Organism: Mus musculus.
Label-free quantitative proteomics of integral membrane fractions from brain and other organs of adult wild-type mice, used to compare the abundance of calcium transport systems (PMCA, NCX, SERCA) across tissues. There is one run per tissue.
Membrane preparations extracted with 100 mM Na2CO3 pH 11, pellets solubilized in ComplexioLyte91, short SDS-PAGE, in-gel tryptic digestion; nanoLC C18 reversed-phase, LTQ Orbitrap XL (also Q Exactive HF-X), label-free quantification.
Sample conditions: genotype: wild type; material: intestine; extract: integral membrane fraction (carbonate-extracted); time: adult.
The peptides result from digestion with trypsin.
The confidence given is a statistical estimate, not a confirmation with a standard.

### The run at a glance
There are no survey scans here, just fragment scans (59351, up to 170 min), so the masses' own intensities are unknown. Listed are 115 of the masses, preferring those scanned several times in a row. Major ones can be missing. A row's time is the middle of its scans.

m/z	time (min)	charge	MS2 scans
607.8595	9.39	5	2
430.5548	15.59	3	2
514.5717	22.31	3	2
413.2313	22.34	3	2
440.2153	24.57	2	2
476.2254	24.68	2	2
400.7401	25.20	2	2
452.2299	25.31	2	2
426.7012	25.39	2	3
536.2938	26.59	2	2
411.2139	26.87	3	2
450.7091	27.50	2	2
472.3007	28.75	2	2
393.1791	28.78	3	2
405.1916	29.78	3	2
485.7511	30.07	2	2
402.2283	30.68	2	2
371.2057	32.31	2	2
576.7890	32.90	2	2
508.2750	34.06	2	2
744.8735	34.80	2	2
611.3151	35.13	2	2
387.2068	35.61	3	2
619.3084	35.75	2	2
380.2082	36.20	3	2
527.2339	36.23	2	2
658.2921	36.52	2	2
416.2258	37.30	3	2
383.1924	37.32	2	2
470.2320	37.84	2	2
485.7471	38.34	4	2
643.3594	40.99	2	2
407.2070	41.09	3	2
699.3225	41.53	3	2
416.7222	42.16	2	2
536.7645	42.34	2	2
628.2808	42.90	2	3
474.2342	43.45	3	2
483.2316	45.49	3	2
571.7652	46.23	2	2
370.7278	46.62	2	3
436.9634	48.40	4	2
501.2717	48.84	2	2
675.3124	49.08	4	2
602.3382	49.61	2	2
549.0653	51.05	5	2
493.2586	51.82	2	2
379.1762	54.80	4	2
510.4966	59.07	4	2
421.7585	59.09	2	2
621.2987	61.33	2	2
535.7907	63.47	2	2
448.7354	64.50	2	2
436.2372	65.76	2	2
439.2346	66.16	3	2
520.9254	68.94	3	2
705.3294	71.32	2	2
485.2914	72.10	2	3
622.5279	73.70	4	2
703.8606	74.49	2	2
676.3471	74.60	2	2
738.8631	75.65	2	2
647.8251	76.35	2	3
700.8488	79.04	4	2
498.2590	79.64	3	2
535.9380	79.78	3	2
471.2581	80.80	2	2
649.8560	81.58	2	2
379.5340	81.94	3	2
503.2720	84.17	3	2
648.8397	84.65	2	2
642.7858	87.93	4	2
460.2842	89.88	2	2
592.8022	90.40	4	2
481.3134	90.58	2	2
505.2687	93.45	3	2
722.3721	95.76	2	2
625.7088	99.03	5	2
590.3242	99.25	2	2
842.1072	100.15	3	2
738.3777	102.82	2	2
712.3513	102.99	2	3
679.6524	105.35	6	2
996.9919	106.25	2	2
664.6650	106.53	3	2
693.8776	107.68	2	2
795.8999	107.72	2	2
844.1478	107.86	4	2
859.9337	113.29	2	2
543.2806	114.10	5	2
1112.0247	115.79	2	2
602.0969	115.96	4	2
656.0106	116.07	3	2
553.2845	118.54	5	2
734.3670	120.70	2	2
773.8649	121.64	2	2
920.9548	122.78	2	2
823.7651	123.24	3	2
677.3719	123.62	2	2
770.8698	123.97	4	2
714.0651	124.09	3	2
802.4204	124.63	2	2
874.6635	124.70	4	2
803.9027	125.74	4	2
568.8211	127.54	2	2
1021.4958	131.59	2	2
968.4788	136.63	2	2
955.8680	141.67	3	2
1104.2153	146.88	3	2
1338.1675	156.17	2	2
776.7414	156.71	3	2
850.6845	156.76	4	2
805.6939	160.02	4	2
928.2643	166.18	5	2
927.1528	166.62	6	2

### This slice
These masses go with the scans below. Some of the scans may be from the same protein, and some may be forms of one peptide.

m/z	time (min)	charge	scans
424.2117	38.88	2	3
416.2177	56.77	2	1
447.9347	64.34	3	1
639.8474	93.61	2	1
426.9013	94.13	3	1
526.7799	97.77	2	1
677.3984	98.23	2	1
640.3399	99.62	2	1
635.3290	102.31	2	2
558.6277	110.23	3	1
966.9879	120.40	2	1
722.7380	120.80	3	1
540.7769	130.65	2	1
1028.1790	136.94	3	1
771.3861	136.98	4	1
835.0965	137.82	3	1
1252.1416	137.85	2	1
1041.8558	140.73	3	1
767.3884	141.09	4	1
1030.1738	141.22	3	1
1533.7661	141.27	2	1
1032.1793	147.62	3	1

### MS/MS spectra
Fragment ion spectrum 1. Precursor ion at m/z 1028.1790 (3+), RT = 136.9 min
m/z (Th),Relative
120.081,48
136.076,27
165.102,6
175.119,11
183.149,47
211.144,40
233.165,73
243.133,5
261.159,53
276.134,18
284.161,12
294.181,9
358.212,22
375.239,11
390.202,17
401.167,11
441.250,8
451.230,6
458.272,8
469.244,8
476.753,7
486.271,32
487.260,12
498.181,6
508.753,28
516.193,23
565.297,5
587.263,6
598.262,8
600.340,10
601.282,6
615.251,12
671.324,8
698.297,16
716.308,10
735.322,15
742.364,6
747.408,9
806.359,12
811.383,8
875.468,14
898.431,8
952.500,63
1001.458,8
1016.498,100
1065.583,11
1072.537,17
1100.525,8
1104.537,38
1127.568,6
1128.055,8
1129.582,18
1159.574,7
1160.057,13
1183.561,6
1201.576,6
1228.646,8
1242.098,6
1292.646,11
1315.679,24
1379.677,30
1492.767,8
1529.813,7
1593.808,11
Rank 1: FLEPIFQPTSDDVTISYLPLAHM(ox)FER
Confidence in the match: 99%
Protein: Long-chain-fatty-acid--CoA ligase 5 (Acsl5, Q8JZR0)
Identified fragments: Imm-F 120.081, Imm-Y 136.076, y1 175.119, int PI-28 183.149, int PI 211.144, a2 233.165, int LE 243.133, b2 261.159, int FQ 276.134, int PIF 358.212, b3 390.202, int PTSD 401.167, y3 451.230, b4-18 469.244, y8-64^2+ 476.753, int PIFQ 486.271, b4 487.260, y8^2+ 508.753, int PTSDD 516.193, y9^2+ 565.297, y4 598.262, b5 600.340, y5-64 671.324, y5 735.322, y6-64 742.364, b6 747.408, y6 806.359, b7 875.468, y8-64 952.500, y8 1016.498, y9-64 1065.583, y19-64^2+ 1072.537, y19^2+ 1104.537, y9 1129.582, y20-17^2+ 1160.057, y10-64 1228.646, y21^2+ 1242.098, y10 1292.646, y11-64 1315.679, y11 1379.677, y12 1492.767, y13-64 1529.813, y13 1593.808

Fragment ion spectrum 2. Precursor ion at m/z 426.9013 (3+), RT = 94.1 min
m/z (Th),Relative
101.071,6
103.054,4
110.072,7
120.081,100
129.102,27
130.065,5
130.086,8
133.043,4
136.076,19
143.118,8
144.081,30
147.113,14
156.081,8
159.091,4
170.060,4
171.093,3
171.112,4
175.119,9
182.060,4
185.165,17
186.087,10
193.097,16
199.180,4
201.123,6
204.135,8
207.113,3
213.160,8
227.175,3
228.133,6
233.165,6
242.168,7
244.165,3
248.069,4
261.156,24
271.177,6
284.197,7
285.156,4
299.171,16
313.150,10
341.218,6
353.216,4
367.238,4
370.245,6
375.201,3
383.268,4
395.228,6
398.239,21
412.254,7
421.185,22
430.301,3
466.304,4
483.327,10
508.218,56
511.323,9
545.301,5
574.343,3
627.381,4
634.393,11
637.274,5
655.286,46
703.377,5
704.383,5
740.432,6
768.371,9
Rank 1: LVQGILFSC(cam)GGK
Confidence in the match: 99%
Protein: Long-chain-fatty-acid--CoA ligase 5 (Acsl5, Q8JZR0)
Identified fragments: Imm-Q 101.071, Imm-F 120.081, y1-18 129.102, y1-17 130.086, Imm-C(cam) 133.043, int GI-28 143.118, y1 147.113, int GI 171.112, a2 185.165, int QG 186.087, int IL-28 199.180, y2 204.135, b2 213.160, int IL 227.175, int VQ 228.133, int SC(cam) 248.069, y3 261.156, int GIL 284.197, int VQG 285.156, int QGI 299.171, b3 341.218, a4 370.245, b4 398.239, int QGIL 412.254, y4 421.185, a5 483.327, y5 508.218, b5 511.323, y6-18 637.274, y6 655.286, y7 768.371

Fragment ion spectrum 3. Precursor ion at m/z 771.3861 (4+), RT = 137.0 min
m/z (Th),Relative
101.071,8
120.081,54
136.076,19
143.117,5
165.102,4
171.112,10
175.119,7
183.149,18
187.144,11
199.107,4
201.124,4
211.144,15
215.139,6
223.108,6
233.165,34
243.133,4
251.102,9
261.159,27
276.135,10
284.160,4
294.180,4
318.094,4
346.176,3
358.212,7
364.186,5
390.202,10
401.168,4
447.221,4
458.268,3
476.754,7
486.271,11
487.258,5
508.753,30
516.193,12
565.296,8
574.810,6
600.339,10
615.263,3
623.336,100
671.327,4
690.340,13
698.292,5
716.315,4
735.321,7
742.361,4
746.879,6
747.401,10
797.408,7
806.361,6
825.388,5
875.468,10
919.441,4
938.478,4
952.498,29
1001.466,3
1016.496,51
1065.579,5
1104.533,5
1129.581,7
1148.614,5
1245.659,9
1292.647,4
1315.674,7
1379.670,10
Same neutral mass as scan 1, at another charge and at about the same time. Recurring here: that scan's y6, y8, y8^2+, y9, y9^2+, y10, y11 and y19^2+.
Rank 1: FLEPIFQPTSDDVTISYLPLAHM(ox)FER
Confidence in the match: 99%
Protein: Long-chain-fatty-acid--CoA ligase 5 (Acsl5, Q8JZR0)
Identified fragments: Imm-Q 101.071, Imm-F 120.081, Imm-Y 136.076, int PT-28 171.112, y1 175.119, int PI-28 183.149, int TI-28 187.144, int PT 199.107, int VT 201.124, int PI 211.144, int TI 215.139, int SY-28 223.108, a2 233.165, int LE 243.133, int SY 251.102, b2 261.159, int FQ 276.135, int SDD 318.094, int ISY-18 346.176, int PIF 358.212, int ISY 364.186, b3 390.202, int PTSD 401.168, y8-64^2+ 476.754, int PIFQ 486.271, b4 487.258, y8^2+ 508.753, int PTSDD 516.193, y9^2+ 565.296, b5 600.339, int PTSDDV 615.263, y5-64 671.327, y11^2+ 690.340, y5 735.321, y6-64 742.361, y12^2+ 746.879, b6 747.401, y13^2+ 797.408, y6 806.361, b7 875.468, y7 919.441, y8-64 952.498, y8 1016.496, y9-64 1065.579, y19^2+ 1104.533, y9 1129.581, y10 1292.647, y11-64 1315.674, y11 1379.670

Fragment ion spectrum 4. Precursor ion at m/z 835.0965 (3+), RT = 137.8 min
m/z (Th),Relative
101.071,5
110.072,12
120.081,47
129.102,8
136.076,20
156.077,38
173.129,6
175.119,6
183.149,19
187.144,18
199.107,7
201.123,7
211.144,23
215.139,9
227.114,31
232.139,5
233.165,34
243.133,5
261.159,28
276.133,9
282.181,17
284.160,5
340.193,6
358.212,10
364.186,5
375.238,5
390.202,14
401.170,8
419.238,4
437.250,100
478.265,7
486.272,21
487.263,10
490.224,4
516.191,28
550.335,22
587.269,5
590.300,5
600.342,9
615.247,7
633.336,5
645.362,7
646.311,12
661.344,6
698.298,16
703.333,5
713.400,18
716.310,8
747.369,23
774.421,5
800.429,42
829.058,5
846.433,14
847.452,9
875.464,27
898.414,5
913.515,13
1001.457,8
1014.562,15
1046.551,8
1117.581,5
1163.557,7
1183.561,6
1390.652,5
Against scan 1, the neutral mass is about 579.25 Da lighter. Shared peaks include that scan's b2, b3, b5 and b7. Moved by the same mass: scan 1's y5 to 156.077 (y1 here), y6 to 227.114 (y2 here), y8 to 437.250 (y4 here), y9 to 550.335 (y5 here), y10 to 713.400 (y6 here).
Rank 1: FLEPIFQPTSDDVTISYLPLAH
Confidence in the match: 99%
Protein: Long-chain-fatty-acid--CoA ligase 5 (Acsl5, Q8JZR0)
Identified fragments: Imm-Q 101.071, Imm-H 110.072, Imm-F 120.081, Imm-Y 136.076, y1 156.077, int VT-28 173.129, int PI-28 183.149, int TI-28 187.144, int PT 199.107, int VT 201.123, int PI 211.144, int TI 215.139, y2 227.114, a2 233.165, int LE 243.133, b2 261.159, int FQ 276.133, int PLA 282.181, int PIF 358.212, int ISY 364.186, b3 390.202, int PTSD 401.170, y4-18 419.238, y4 437.250, int PIFQ 486.272, int PTSDD 516.191, y5 550.335, b5 600.342, y6 713.400, y7 800.429, b7 875.464, y8 913.515, y9 1014.562, b12 1390.652

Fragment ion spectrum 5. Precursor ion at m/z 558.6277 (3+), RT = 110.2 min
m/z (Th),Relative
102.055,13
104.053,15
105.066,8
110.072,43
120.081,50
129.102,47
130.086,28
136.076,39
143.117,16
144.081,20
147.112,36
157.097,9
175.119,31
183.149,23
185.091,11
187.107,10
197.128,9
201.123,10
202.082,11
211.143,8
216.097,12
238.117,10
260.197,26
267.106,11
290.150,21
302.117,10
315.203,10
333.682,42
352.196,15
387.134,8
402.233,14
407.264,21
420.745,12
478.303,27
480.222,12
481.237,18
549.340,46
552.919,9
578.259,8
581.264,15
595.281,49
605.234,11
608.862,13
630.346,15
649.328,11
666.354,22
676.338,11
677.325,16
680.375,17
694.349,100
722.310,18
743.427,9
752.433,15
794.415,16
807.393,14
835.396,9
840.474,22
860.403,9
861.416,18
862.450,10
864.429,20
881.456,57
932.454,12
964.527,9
Rank 1: LTHENVVSNMAAFLK
Confidence in the match: 99%
Protein: Long-chain-fatty-acid--CoA ligase 5 (Acsl5, Q8JZR0)
Identified fragments: Imm-E 102.055, Imm-M 104.053, Imm-H 110.072, Imm-F 120.081, y1-18 129.102, y1-17 130.086, y1 147.112, int VS 187.107, b2-18 197.128, int SN 202.082, y2 260.197, int HE 267.106, int AAF 290.150, b3 352.196, y3 407.264, y4 478.303, int HENV 480.222, b4 481.237, y5 549.340, b5-17 578.259, b5 595.281, a6 666.354, b6-18 676.338, b6-17 677.325, y6 680.375, b6 694.349, y7 794.415, b8-18 862.450, y8-17 864.429, y8 881.456

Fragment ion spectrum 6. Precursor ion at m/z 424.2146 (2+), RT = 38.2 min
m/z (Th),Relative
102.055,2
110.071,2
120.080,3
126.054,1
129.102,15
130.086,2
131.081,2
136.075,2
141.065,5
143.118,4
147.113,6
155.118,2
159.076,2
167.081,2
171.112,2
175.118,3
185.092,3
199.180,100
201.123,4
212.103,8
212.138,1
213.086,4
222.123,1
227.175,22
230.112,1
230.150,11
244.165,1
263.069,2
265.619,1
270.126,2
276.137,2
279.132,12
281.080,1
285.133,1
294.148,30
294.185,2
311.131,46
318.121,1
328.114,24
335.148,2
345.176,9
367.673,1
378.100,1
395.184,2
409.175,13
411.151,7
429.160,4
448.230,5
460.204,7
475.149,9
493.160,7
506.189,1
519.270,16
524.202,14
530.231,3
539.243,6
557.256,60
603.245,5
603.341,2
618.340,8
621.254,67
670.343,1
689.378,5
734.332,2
Rank 1: LLPDDM(ox)K
Confidence in the match: 99%
Protein: Long-chain-fatty-acid--CoA ligase 5 (Acsl5, Q8JZR0)
Identified fragments: y1-18 129.102, y1-17 130.086, y1 147.113, int PD-28 185.092, a2 199.180, int PD 213.086, b2 227.175, y2-64 230.150, int DM(ox) 263.069, y2-18 276.137, y5-64^2+ 279.132, y2 294.148, y5^2+ 311.131, int PDD 328.114, y3-64 345.176, y6^2+ 367.673, y3 409.175, y4-64 460.204, int PDDM(ox) 475.149, y4-18 506.189, y4 524.202, y5-64 557.256, y5-18 603.245, y5 621.254, y6-64 670.343, y6 734.332

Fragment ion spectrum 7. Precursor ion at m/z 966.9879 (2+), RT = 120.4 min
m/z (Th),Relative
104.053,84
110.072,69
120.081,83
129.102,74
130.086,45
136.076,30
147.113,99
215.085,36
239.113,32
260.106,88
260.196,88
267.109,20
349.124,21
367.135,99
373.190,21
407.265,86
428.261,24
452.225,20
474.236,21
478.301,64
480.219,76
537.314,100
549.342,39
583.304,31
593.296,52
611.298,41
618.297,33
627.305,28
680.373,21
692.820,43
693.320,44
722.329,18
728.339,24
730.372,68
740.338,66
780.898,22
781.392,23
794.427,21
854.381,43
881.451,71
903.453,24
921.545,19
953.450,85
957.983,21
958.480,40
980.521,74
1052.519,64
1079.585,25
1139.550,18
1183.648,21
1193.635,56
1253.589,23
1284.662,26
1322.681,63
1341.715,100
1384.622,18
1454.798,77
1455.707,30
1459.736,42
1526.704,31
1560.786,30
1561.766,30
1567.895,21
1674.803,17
Relative to scan 5, this peptide measures about 259.10 Da heavier. The peaks in common include scan 5's y1, y2, y3, y4, y5, y6, y7 and y8. Shifted by that mass: that scan's b3 to 611.298 (b6 here), b4 to 740.338 (b7 here), b5 to 854.381 (b8 here), b6 to 953.450 (b9 here).
Rank 1: GAMLTHENVVSNMAAFLK
Confidence in the match: 99%
Protein: Long-chain-fatty-acid--CoA ligase 5 (Acsl5, Q8JZR0)
Identified fragments: Imm-M 104.053, Imm-H 110.072, Imm-F 120.081, y1-18 129.102, y1-17 130.086, y1 147.113, int TH 239.113, b3 260.106, y2 260.196, int HE 267.109, b4 373.190, y3 407.265, b5 474.236, y4 478.301, y5 549.342, a6 583.304, b6 611.298, b12-18^2+ 618.297, b12^2+ 627.305, y6 680.373, b13^2+ 692.820, b13^2+ isotope 693.320, b7-18 722.329, b14^2+ 728.339, y13^2+ 730.372, b7 740.338, y14^2+ 780.898, y7 794.427, b8 854.381, y8 881.451, b9 953.450, p-18^2+ 957.983, p-17^2+ 958.480, y9 980.521, b10 1052.519, y10 1079.585, b11 1139.550, y11 1193.635, b12 1253.589, y12 1322.681, b13 1384.622, y13 1459.736, b15 1526.704, y14 1560.786
Probable second peptide in the scan: DNHLLGTFDLTGIPPAPR (2+), giving b3 367.135, b4 480.219, y5 537.314, y9 921.545, y11 1183.648, y13 1341.715, y14 1454.798

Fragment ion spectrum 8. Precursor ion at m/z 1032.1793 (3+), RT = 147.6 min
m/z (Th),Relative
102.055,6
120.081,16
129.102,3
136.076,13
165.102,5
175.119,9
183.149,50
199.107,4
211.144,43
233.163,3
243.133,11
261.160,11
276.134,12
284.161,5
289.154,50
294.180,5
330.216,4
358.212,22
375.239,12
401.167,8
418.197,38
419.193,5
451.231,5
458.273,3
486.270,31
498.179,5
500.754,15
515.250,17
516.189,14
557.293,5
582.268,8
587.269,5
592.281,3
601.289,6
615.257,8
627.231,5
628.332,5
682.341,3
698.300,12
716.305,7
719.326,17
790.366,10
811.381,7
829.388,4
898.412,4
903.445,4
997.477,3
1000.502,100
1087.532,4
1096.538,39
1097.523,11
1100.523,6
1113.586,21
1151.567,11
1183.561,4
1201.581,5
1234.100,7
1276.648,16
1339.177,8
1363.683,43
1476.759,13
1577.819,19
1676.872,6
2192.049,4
Rank 1: (fo)-FLEPIFQPTSDDVTISYLPLAHMFER
Confidence in the match: 90%
Protein: Long-chain-fatty-acid--CoA ligase 5 (Acsl5, Q8JZR0)
Identified fragments: Imm-E 102.055, Imm-F 120.081, Imm-Y 136.076, y1 175.119, int PI-28 183.149, int PT 199.107, int PI 211.144, int LE 243.133, a2 261.160, int FQ 276.134, b2 289.154, int PIF 358.212, int PTSD 401.167, b3 418.197, y3 451.231, int PIFQ 486.270, y8^2+ 500.754, b4 515.250, int PTSDD 516.189, y9^2+ 557.293, y4 582.268, int PTSDDV 615.257, b5 628.332, y11^2+ 682.341, y5 719.326, y6 790.366, b7 903.445, y17^2+ 997.477, b8 1000.502, y19-18^2+ 1087.532, y19^2+ 1096.538, y9 1113.586, y20-18^2+ 1151.567, y21^2+ 1234.100, y10 1276.648, y23^2+ 1339.177, y11 1363.683, y12 1476.759, y13 1577.819, y14 1676.872, b19 2192.049

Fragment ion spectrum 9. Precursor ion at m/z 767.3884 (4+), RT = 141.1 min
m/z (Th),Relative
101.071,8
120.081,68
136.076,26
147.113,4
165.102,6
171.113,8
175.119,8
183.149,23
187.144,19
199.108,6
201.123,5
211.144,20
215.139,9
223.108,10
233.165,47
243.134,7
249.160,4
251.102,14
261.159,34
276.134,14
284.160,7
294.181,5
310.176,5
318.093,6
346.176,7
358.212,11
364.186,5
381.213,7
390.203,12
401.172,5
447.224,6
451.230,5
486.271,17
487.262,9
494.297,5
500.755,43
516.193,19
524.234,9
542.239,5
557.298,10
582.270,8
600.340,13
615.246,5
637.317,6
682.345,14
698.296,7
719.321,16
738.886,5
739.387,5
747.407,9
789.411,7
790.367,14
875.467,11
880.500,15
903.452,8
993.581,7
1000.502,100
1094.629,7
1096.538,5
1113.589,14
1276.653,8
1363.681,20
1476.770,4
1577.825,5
Against scan 1, this peptide measures about 15.99 Da lighter. Recurring here: that scan's b2, b3, b5, b6, b7, y1 and y3. Shifted by that mass, divided by the ion's charge: scan 1's y4 to 582.270, y6 to 790.367, y8 to 1000.502, y8^2+ to 500.755, y9 to 1113.589.
Rank 1: FLEPIFQPTSDDVTISYLPLAHMFER
Confidence in the match: 99%
Protein: Long-chain-fatty-acid--CoA ligase 5 (Acsl5, Q8JZR0)
Identified fragments: Imm-Q 101.071, Imm-F 120.081, Imm-Y 136.076, int PT-28 171.113, y1 175.119, int PI-28 183.149, int TI-28 187.144, int PT 199.108, int VT 201.123, int PI 211.144, int TI 215.139, int SY-28 223.108, a2 233.165, int LE 243.134, int SY 251.102, b2 261.159, int FQ 276.134, int SDD 318.093, int ISY-18 346.176, int PIF 358.212, int ISY 364.186, b3 390.203, y3 451.230, int PIFQ 486.271, y8^2+ 500.755, int PTSDD 516.193, y9^2+ 557.298, y4 582.270, b5 600.340, y11^2+ 682.345, y12^2+ 738.886, y12^2+ isotope 739.387, b6 747.407, y13^2+ 789.411, y6 790.367, b7 875.467, y7 903.452, y8 1000.502, y19^2+ 1096.538, y9 1113.589, y10 1276.653, y11 1363.681, y12 1476.770, y13 1577.825

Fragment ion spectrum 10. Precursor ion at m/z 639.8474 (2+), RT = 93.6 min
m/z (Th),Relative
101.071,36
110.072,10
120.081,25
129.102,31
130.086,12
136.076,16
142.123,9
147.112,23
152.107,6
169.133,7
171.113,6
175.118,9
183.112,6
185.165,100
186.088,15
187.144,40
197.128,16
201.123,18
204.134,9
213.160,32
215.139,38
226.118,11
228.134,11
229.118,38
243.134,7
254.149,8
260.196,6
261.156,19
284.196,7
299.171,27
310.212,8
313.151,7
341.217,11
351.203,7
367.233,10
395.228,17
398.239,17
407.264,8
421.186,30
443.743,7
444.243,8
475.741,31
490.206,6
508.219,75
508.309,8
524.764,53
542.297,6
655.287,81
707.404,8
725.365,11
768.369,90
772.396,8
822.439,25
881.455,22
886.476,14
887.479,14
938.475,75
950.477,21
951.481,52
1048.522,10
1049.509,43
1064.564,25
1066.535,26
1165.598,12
The same neutral mass as scan 2, in a different charge state. The peaks in common include scan 2's b4, y1, y2, y3, y4, y5, y6 and y7.
Rank 1: LVQGILFSC(cam)GGK
Confidence in the match: 99%
Protein: Long-chain-fatty-acid--CoA ligase 5 (Acsl5, Q8JZR0)
Identified fragments: Imm-Q 101.071, Imm-F 120.081, y1-18 129.102, y1-17 130.086, y1 147.112, int GI 171.113, a2 185.165, int QG 186.088, y2 204.134, b2 213.160, int VQ 228.134, y3 261.156, int GIL 284.196, int QGI 299.171, b3 341.217, b4 398.239, y4 421.186, y5-18 490.206, y5 508.219, y10-18^2+ 524.764, y6 655.287, y7 768.369, y8 881.455, y9 938.475, y10-18 1048.522, y10-17 1049.509, y10 1066.535, y11 1165.598

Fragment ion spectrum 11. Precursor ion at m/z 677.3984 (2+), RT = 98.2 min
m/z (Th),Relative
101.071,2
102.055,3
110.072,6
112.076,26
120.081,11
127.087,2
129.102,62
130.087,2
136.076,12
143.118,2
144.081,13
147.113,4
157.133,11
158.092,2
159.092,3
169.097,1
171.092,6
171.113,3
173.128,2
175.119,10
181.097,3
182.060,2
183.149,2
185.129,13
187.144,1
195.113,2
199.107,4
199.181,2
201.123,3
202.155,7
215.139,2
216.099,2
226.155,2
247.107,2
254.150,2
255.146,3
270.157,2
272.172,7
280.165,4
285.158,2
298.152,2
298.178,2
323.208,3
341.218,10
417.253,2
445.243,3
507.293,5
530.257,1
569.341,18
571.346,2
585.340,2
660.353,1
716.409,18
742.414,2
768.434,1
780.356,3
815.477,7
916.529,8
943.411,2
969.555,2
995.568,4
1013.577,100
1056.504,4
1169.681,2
Rank 1: ALK(fo)PTVFPTVPR
Confidence in the match: 90%
Protein: Long-chain-fatty-acid--CoA ligase 5 (Acsl5, Q8JZR0)
Identified fragments: Imm-F 120.081, a2 157.133, y1-17 158.092, int PT-28 171.113, int TV-28 173.128, y1 175.119, int PT-18 181.097, b2 185.129, int PT 199.107, int TV 201.123, int K(fo)P-28 226.155, int K(fo)P 254.150, y2-17 255.146, y2 272.172, int PTV-18 280.165, int PTV 298.178, b3-18 323.208, b3 341.218, int PTVF 445.243, y9^2+ 507.293, y5 569.341, y10^2+ 585.340, y6 716.409, b7-17 768.434, y7 815.477, y8 916.529, y9-18 995.568, y9 1013.577

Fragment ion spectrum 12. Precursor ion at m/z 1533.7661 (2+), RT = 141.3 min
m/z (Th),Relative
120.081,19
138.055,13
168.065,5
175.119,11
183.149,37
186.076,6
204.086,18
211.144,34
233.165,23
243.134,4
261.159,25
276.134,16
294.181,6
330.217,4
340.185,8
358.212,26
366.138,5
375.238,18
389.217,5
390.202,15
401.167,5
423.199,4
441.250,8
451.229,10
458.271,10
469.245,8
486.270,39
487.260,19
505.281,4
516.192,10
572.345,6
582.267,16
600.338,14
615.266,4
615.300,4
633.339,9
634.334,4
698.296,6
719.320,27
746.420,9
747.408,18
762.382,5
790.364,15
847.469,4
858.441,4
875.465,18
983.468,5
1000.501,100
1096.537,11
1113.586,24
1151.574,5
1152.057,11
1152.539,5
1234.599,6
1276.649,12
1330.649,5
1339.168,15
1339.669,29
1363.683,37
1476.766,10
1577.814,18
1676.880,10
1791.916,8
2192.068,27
Same neutral mass as scan 9, in a different charge state and at about the same time. Recurring here: scan 9's y6, y8, y9, y10, y11, y12, y13 and y19^2+.
Rank 1: FLEPIFQPTSDDVTISYLPLAHMFER
Confidence in the match: 99%
Protein: Long-chain-fatty-acid--CoA ligase 5 (Acsl5, Q8JZR0)
Identified fragments: Imm-F 120.081, y1 175.119, int PI-28 183.149, int PI 211.144, a2 233.165, int LE 243.134, b2 261.159, int FQ 276.134, int LEP 340.185, int PIF 358.212, int IFQ 389.217, b3 390.202, int PTSD 401.167, y3 451.229, b4-18 469.245, int PIFQ 486.270, b4 487.260, int PTSDD 516.192, a5 572.345, y4 582.267, b5 600.338, int PTSDDV 615.266, b6 747.408, y6 790.364, a7 847.469, b7-17 858.441, b7 875.465, y8-17 983.468, y8 1000.501, y19^2+ 1096.537, y9 1113.586, y20-17^2+ 1152.057, y10 1276.649, y23-17^2+ 1330.649, y23^2+ 1339.168, y23^2+ isotope 1339.669, y11 1363.683, y12 1476.766, y13 1577.814, y14 1676.880, y15 1791.916, y19 2192.068

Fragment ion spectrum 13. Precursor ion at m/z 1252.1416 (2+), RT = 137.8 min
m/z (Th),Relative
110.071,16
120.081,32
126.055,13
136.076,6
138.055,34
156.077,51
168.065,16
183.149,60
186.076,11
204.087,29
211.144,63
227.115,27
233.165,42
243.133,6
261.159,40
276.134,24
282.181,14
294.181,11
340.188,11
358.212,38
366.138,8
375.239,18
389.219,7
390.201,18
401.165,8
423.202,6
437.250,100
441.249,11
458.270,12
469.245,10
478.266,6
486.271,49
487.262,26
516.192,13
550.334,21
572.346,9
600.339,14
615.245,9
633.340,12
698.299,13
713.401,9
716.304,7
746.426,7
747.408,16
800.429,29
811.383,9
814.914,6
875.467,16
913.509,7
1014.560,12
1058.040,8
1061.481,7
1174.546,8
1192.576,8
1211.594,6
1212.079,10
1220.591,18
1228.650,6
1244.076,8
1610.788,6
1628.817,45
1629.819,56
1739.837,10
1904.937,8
Same neutral mass as scan 4, in a different charge state and at about the same time. Shared peaks include that scan's y1, y2, y4, y5, y6, y7, y8 and y9.
Rank 1: FLEPIFQPTSDDVTISYLPLAH
Confidence in the match: 99%
Protein: Long-chain-fatty-acid--CoA ligase 5 (Acsl5, Q8JZR0)
Identified fragments: Imm-H 110.071, Imm-F 120.081, Imm-Y 136.076, y1 156.077, int PI-28 183.149, int PI 211.144, y2 227.115, a2 233.165, int LE 243.133, b2 261.159, int FQ 276.134, int PLA 282.181, int LEP 340.188, int PIF 358.212, int IFQ 389.219, b3 390.201, int PTSD 401.165, y4 437.250, b4-18 469.245, int PIFQ 486.271, int PTSDD 516.192, y5 550.334, a5 572.346, b5 600.339, y6 713.401, b6 747.408, y7 800.429, y15^2+ 814.914, b7 875.467, y8 913.509, y9 1014.560, y11 1228.650, y15 1628.817, y15 isotope 1629.819, y16-17 1739.837

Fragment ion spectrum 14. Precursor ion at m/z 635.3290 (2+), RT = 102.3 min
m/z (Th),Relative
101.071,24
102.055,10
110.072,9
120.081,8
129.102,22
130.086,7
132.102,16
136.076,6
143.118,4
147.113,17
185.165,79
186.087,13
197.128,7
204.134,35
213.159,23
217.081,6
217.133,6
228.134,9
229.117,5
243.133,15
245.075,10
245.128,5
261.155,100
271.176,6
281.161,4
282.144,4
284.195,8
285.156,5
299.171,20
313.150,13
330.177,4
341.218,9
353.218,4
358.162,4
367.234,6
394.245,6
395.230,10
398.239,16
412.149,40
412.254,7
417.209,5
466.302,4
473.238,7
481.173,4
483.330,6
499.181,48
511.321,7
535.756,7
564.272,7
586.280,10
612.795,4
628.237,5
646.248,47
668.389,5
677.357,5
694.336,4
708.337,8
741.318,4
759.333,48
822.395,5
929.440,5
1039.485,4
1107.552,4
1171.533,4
Against scan 10, this peptide measures about 9.04 Da lighter. Shared peaks include that scan's b2, b3, b4, y1, y2 and y3. Moved by the same mass: that scan's y4 to 412.149, y5 to 499.181, y6 to 646.248, y7 to 759.333, y9 to 929.440.
Rank 1: LVQGILFSC(triox)GGK
Confidence in the match: 90%
Protein: Long-chain-fatty-acid--CoA ligase 5 (Acsl5, Q8JZR0)
Identified fragments: Imm-Q 101.071, Imm-F 120.081, y1-18 129.102, y1-17 130.086, y1 147.113, a2 185.165, int QG 186.087, y2 204.134, b2 213.159, int VQ 228.134, y3 261.155, int GIL 284.195, int VQG 285.156, int QGI 299.171, b3 341.218, b4 398.239, y4 412.149, int QGIL 412.254, y5-18 481.173, a5 483.330, y5 499.181, b5 511.321, y6-18 628.237, y6 646.248, y7-18 741.318, y7 759.333, y9 929.440, y10-18 1039.485

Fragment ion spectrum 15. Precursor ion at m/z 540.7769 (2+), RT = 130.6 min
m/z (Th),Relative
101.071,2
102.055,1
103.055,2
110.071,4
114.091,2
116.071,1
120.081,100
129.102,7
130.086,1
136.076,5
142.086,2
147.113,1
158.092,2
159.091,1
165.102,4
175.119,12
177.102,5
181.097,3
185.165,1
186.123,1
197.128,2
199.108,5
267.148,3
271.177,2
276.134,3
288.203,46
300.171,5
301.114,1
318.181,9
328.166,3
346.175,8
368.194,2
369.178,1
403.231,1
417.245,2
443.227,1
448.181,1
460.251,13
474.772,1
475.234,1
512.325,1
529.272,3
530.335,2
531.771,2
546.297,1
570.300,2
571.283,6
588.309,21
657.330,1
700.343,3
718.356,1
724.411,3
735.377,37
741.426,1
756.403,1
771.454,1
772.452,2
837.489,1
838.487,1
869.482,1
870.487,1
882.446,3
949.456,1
Rank 1: (fo)-IGFFQGDIR
Confidence in the match: 85%
Protein: Long-chain-fatty-acid--CoA ligase 5 (Acsl5, Q8JZR0) (or a close relative)
Identified fragments: Imm-Q 101.071, a1 114.091, Imm-F 120.081, b1 142.086, y1-17 158.092, y1 175.119, b2-18 181.097, b2 199.108, y2-17 271.177, int FQ 276.134, y2 288.203, int QGD 301.114, a3 318.181, b3-18 328.166, b3 346.175, y6^2+ 368.194, y3 403.231, y4-17 443.227, int FQGD 448.181, y4 460.251, b4-18 475.234, p-18^2+ 531.771, y5-18 570.300, y5-17 571.283, y5 588.309, y6-17 718.356, y6 735.377, y7 882.446

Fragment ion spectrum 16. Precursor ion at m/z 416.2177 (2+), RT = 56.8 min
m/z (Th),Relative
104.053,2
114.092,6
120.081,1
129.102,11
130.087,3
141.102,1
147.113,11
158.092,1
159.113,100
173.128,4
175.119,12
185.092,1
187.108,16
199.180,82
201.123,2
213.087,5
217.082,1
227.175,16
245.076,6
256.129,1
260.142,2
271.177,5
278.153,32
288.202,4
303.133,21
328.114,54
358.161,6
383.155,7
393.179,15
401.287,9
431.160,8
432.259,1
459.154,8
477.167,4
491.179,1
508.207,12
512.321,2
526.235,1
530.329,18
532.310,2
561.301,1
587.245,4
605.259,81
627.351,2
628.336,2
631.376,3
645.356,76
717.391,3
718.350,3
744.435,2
Compared with scan 6, the neutral mass is about 15.99 Da lighter. Shared peaks include scan 6's b2 and y1. Shifted by that mass, divided by the ion's charge: that scan's y2 to 278.153, y3 to 393.179, y4 to 508.207, y5 to 605.259, y5^2+ to 303.133.
Rank 1: LLPDDMK
Confidence in the match: 99%
Protein: Long-chain-fatty-acid--CoA ligase 5 (Acsl5, Q8JZR0)
Identified fragments: Imm-M 104.053, y1-18 129.102, y1-17 130.087, y1 147.113, int PD-28 185.092, a2 199.180, int PD 213.087, b2 227.175, y2-18 260.142, y2 278.153, y5^2+ 303.133, int PDD 328.114, y3 393.179, int PDDM 459.154, y4-17 491.179, y4 508.207, y5-18 587.245, y5 605.259, y6 718.350

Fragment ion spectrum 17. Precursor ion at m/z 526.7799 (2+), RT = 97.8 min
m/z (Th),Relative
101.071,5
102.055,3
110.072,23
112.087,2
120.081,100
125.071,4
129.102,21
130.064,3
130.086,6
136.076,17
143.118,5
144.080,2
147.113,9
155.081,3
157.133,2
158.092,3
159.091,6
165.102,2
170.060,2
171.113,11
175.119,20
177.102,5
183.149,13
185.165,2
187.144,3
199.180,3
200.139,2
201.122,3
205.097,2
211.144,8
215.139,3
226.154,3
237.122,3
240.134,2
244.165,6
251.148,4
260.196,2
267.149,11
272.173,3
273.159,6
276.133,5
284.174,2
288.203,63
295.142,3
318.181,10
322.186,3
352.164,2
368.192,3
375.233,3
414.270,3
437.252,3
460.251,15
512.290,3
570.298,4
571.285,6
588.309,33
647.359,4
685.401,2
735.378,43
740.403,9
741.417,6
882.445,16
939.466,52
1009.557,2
Compared with scan 15, the neutral mass is about 27.99 Da lighter. The peaks in common include that scan's y1, y2, y4, y5, y6, y6^2+ and y7. Shifted by that mass: scan 15's b2 to 171.113, b3 to 318.181.
Rank 1: IGFFQGDIR
Confidence in the match: 99%
Protein: Long-chain-fatty-acid--CoA ligase 5 (Acsl5, Q8JZR0) (or a close relative)
Identified fragments: Imm-Q 101.071, Imm-R-17 112.087, Imm-F 120.081, a2 143.118, y1-17 158.092, b2 171.113, y1 175.119, int GF-28 177.102, int GF 205.097, int FF-28 267.149, int FQ 276.133, y2 288.203, int FF 295.142, b3 318.181, int GFF 352.164, y6^2+ 368.192, y4 460.251, y5-18 570.298, y5-17 571.285, y5 588.309, y6 735.378, y7 882.445, y8 939.466

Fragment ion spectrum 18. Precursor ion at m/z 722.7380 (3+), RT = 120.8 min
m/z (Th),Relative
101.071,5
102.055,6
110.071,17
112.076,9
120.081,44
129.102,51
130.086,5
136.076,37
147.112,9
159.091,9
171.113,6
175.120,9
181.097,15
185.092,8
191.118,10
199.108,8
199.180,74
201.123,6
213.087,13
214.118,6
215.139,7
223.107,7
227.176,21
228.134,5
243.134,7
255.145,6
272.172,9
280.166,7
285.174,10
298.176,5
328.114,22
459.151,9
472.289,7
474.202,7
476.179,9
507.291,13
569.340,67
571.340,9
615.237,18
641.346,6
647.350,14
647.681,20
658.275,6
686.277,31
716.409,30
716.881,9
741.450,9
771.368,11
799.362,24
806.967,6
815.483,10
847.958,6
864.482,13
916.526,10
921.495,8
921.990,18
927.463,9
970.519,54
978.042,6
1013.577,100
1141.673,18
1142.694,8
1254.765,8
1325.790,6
Against scan 11, this peptide measures about 812.41 Da heavier. The peaks in common include that scan's y1, y2, y5, y6, y7, y8, y9 and y9^2+.
Rank 1: LLPDDMK(fo)ALKPTVFPTVPR
Confidence in the match: 90%
Protein: Long-chain-fatty-acid--CoA ligase 5 (Acsl5, Q8JZR0)
Identified fragments: Imm-F 120.081, int PT-28 171.113, y1 175.120, int PT-18 181.097, int PD-28 185.092, int PT 199.108, a2 199.180, int TV 201.123, int PD 213.087, b2 227.176, y4-17^2+ 228.134, y2-17 255.145, y2 272.172, int PTV-18 280.166, y5^2+ 285.174, int PTV 298.176, int PDD 328.114, int PDDM 459.151, y4 472.289, int DMK(fo)A 474.202, y9^2+ 507.291, y5 569.340, y10^2+ 571.340, y17^3+ 647.350, y17^3+ isotope 647.681, int PDDMK(fo)A 686.277, y6 716.409, y13^2+ 741.450, y14^2+ 806.967, y7 815.483, b15^2+ 847.958, y15^2+ 864.482, y8 916.526, y16^2+ 921.990, y17^2+ 970.519, y9 1013.577, y10 1141.673, y11 1254.765, y12 1325.790

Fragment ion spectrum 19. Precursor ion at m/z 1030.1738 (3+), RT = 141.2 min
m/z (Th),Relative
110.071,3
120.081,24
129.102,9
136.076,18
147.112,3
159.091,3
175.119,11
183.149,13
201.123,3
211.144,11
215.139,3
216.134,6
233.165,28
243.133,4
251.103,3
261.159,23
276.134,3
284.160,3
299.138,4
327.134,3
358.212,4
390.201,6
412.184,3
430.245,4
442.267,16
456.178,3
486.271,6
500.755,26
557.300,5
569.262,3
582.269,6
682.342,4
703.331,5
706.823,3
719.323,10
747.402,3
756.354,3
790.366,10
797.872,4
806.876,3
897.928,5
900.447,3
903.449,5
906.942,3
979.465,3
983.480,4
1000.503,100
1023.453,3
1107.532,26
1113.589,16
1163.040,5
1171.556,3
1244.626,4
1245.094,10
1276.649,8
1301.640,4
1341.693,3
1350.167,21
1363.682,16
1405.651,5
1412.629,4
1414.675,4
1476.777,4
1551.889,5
Compared with scan 9, this peptide measures about 21.98 Da heavier. Shared peaks include that scan's y8, y8^2+, y9, y9^2+, y10, y11, y11^2+ and y12. Shifted by that mass, divided by the ion's charge: scan 9's y19^2+ to 1107.532.
Rank 1: FLEPIFQPTSDDVTISYLPLAHMFER plus a sodium ion in place of a proton (+21.982 Da), site not determined
Confidence in the match: 90%
Protein: Long-chain-fatty-acid--CoA ligase 5 (Acsl5, Q8JZR0)
Identified fragments: Imm-H 110.071, Imm-F 120.081, Imm-Y 136.076, y1 175.119, int PI-28 183.149, int VT 201.123, int PI 211.144, int TI 215.139, a2 233.165, int LE 243.133, int SY 251.103, b2 261.159, int FQ 276.134, int PIF 358.212, b3 390.201, int PIFQ 486.271, y8^2+ 500.755, y9^2+ 557.300, y4 582.269, y11^2+ 682.342, y5 719.323, b6 747.402, y6 790.366, y23^3+ 900.447, y7 903.449, y8-17 983.480, y8 1000.503, y19^2+ 1107.532, y9 1113.589, y20-17^2+ 1163.040, y20^2+ 1171.556, y21^2+ 1245.094, y10 1276.649, y22^2+ 1301.640, y23^2+ 1350.167, y11 1363.682, b12 1412.629, y24^2+ 1414.675, y12 1476.777

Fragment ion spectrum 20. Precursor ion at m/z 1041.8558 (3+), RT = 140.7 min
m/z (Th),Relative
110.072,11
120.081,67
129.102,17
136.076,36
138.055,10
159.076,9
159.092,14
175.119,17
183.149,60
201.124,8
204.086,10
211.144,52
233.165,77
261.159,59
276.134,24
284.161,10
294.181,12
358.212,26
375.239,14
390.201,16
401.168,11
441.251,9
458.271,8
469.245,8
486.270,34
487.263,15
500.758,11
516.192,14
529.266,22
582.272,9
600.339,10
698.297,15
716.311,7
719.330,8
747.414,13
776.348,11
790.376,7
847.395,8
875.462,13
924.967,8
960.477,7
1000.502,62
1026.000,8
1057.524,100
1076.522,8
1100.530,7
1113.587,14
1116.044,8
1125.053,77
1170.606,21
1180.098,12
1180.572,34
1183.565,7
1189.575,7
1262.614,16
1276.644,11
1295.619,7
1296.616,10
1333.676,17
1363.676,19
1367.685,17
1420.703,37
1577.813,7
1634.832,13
Compared with scan 9, this peptide measures about 57.02 Da heavier. The peaks in common include that scan's b2, b3, b5, b6, b7, y1 and y4. Moved by the same mass, divided by the ion's charge: scan 9's y6 to 847.395, y7 to 960.477, y8 to 1057.524, y8^2+ to 529.266, y9 to 1170.606.
Rank 1: FLEPIFQPTSDDVTISYLPLAH(cam)MFER
Confidence in the match: 70%
Protein: Long-chain-fatty-acid--CoA ligase 5 (Acsl5, Q8JZR0), if the peptide is right
Identified fragments: Imm-H 110.072, Imm-F 120.081, Imm-Y 136.076, y1 175.119, int PI-28 183.149, int VT 201.124, int PI 211.144, a2 233.165, b2 261.159, int FQ 276.134, int PIF 358.212, b3 390.201, int PTSD 401.168, b4-18 469.245, int PIFQ 486.270, int PTSDD 516.192, y8^2+ 529.266, y4 582.272, b5 600.339, b6 747.414, y5 776.348, y6 847.395, b7 875.462, y15^2+ 924.967, y7 960.477, y17^2+ 1026.000, y8 1057.524, y18^2+ 1076.522, y19-18^2+ 1116.044, y19^2+ 1125.053, y9 1170.606, y20-17^2+ 1180.572, y21^2+ 1262.614, y10 1333.676, y23^2+ 1367.685, y11 1420.703, y13 1634.832

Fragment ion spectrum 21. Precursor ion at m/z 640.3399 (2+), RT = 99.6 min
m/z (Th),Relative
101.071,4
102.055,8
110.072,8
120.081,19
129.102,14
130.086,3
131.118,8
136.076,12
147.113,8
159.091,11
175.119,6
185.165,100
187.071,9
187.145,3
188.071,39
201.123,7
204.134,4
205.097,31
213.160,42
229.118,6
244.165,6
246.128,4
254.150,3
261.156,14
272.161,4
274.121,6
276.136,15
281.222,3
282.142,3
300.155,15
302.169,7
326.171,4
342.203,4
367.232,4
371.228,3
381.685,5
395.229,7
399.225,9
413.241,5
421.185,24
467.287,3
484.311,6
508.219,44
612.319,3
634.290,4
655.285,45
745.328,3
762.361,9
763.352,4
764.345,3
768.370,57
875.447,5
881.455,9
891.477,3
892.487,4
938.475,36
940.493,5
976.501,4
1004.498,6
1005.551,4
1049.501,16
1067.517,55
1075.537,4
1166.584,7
Relative to scan 2, this peptide measures about 0.98 Da heavier. The peaks in common include scan 2's b2, y1, y2, y3, y4, y5, y6 and y7. Shifted by that mass: scan 2's b3 to 342.203, b4 to 399.225.
Rank 1: LVQ(deam)GILFSC(cam)GGK
Confidence in the match: 99%
Protein: Long-chain-fatty-acid--CoA ligase 5 (Acsl5, Q8JZR0)
Identified fragments: Imm-F 120.081, y1-18 129.102, y1-17 130.086, y1 147.113, a2 185.165, int Q(deam)G 187.071, int VQ(deam)-28 201.123, y2 204.134, b2 213.160, int VQ(deam) 229.118, y3 261.156, int Q(deam)GI 300.155, b3 342.203, a4 371.228, b4 399.225, int Q(deam)GIL 413.241, y4 421.185, y5 508.219, y6 655.285, y7 768.370, y8 881.455, y9 938.475, y10-18 1049.501, y10 1067.517, y11 1166.584

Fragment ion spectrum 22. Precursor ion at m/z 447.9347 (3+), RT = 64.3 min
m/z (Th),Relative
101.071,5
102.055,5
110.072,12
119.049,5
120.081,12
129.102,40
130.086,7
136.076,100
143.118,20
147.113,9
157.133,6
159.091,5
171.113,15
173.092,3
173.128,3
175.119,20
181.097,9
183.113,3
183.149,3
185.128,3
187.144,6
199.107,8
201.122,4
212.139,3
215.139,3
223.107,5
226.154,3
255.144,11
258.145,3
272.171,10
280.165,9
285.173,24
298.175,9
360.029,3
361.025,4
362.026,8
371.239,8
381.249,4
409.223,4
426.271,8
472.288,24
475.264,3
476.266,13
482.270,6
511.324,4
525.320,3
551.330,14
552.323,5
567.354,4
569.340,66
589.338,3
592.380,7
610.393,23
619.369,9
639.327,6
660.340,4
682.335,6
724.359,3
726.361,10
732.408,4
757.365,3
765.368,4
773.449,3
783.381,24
Rank 1: no peptide assigned

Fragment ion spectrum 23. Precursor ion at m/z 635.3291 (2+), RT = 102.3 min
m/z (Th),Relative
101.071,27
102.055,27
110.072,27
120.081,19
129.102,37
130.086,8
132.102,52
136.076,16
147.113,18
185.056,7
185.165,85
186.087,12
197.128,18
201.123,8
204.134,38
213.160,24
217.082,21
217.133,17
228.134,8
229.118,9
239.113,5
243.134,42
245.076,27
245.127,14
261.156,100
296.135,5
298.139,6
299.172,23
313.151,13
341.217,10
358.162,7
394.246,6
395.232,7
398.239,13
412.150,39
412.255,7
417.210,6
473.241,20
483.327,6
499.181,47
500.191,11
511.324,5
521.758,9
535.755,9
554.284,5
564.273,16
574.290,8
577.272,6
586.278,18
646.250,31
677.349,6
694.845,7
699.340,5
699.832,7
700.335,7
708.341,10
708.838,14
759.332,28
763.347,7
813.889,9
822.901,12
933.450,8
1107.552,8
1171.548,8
The same precursor as scan 14 and at about the same time. The peaks in common include that scan's b5, y1, y2, y3, y4, y5, y6 and y7.
Rank 1: LVQGILFSC(triox)GGK
Confidence in the match: 90%
Protein: Long-chain-fatty-acid--CoA ligase 5 (Acsl5, Q8JZR0)
Identified fragments: Imm-Q 101.071, Imm-F 120.081, y1-18 129.102, y1-17 130.086, y1 147.113, a2 185.165, int QG 186.087, y2 204.134, b2 213.160, int VQ 228.134, y3 261.156, int QGI 299.172, b3 341.217, b4 398.239, y4 412.150, int QGIL 412.255, a5 483.327, y5 499.181, b5 511.324, y6 646.250, y7 759.332

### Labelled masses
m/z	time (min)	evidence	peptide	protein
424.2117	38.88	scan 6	LLPDDM(ox)K	Acsl5
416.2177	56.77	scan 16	LLPDDMK	Acsl5
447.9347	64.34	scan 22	unlabelled	-
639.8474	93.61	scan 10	LVQGILFSC(cam)GGK	Acsl5
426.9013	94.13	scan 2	LVQGILFSC(cam)GGK	Acsl5
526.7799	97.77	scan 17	IGFFQGDIR	Acsl5 (or a close relative)
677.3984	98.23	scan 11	ALK(fo)PTVFPTVPR	Acsl5
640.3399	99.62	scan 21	LVQ(deam)GILFSC(cam)GGK	Acsl5
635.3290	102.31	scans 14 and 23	LVQGILFSC(triox)GGK	Acsl5
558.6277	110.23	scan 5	LTHENVVSNMAAFLK	Acsl5
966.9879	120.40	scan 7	GAMLTHENVVSNMAAFLK	Acsl5
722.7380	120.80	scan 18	LLPDDMK(fo)ALKPTVFPTVPR	Acsl5
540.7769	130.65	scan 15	(fo)-IGFFQGDIR	Acsl5 (or a close relative)
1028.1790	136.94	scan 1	FLEPIFQPTSDDVTISYLPLAHM(ox)FER	Acsl5
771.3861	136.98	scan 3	FLEPIFQPTSDDVTISYLPLAHM(ox)FER	Acsl5
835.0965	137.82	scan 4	FLEPIFQPTSDDVTISYLPLAH	Acsl5
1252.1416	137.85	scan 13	FLEPIFQPTSDDVTISYLPLAH	Acsl5
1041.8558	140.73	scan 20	FLEPIFQPTSDDVTISYLPLAH(cam)MFER (uncertain)	Acsl5, if the peptide is right
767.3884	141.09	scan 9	FLEPIFQPTSDDVTISYLPLAHMFER	Acsl5
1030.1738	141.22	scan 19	FLEPIFQPTSDDVTISYLPLAHMFER plus a sodium ion in place of a proton (+21.982 Da), site not determined	Acsl5
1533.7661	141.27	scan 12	FLEPIFQPTSDDVTISYLPLAHMFER	Acsl5
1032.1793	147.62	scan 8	(fo)-FLEPIFQPTSDDVTISYLPLAHMFER	Acsl5

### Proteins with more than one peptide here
- Scans 1, 2, 3, 4, 5, 6, 7, 8, 9, 10, 11, 12, 13, 14, 15, 16, 17, 18, 19, 21 and 23: 9 peptides of Long-chain-fatty-acid--CoA ligase 5 (Acsl5, Q8JZR0). These scans cover residues 270-353 of its 683 residues. 1 of the peptides could also come from a close relative. Scan 20 may belong here too.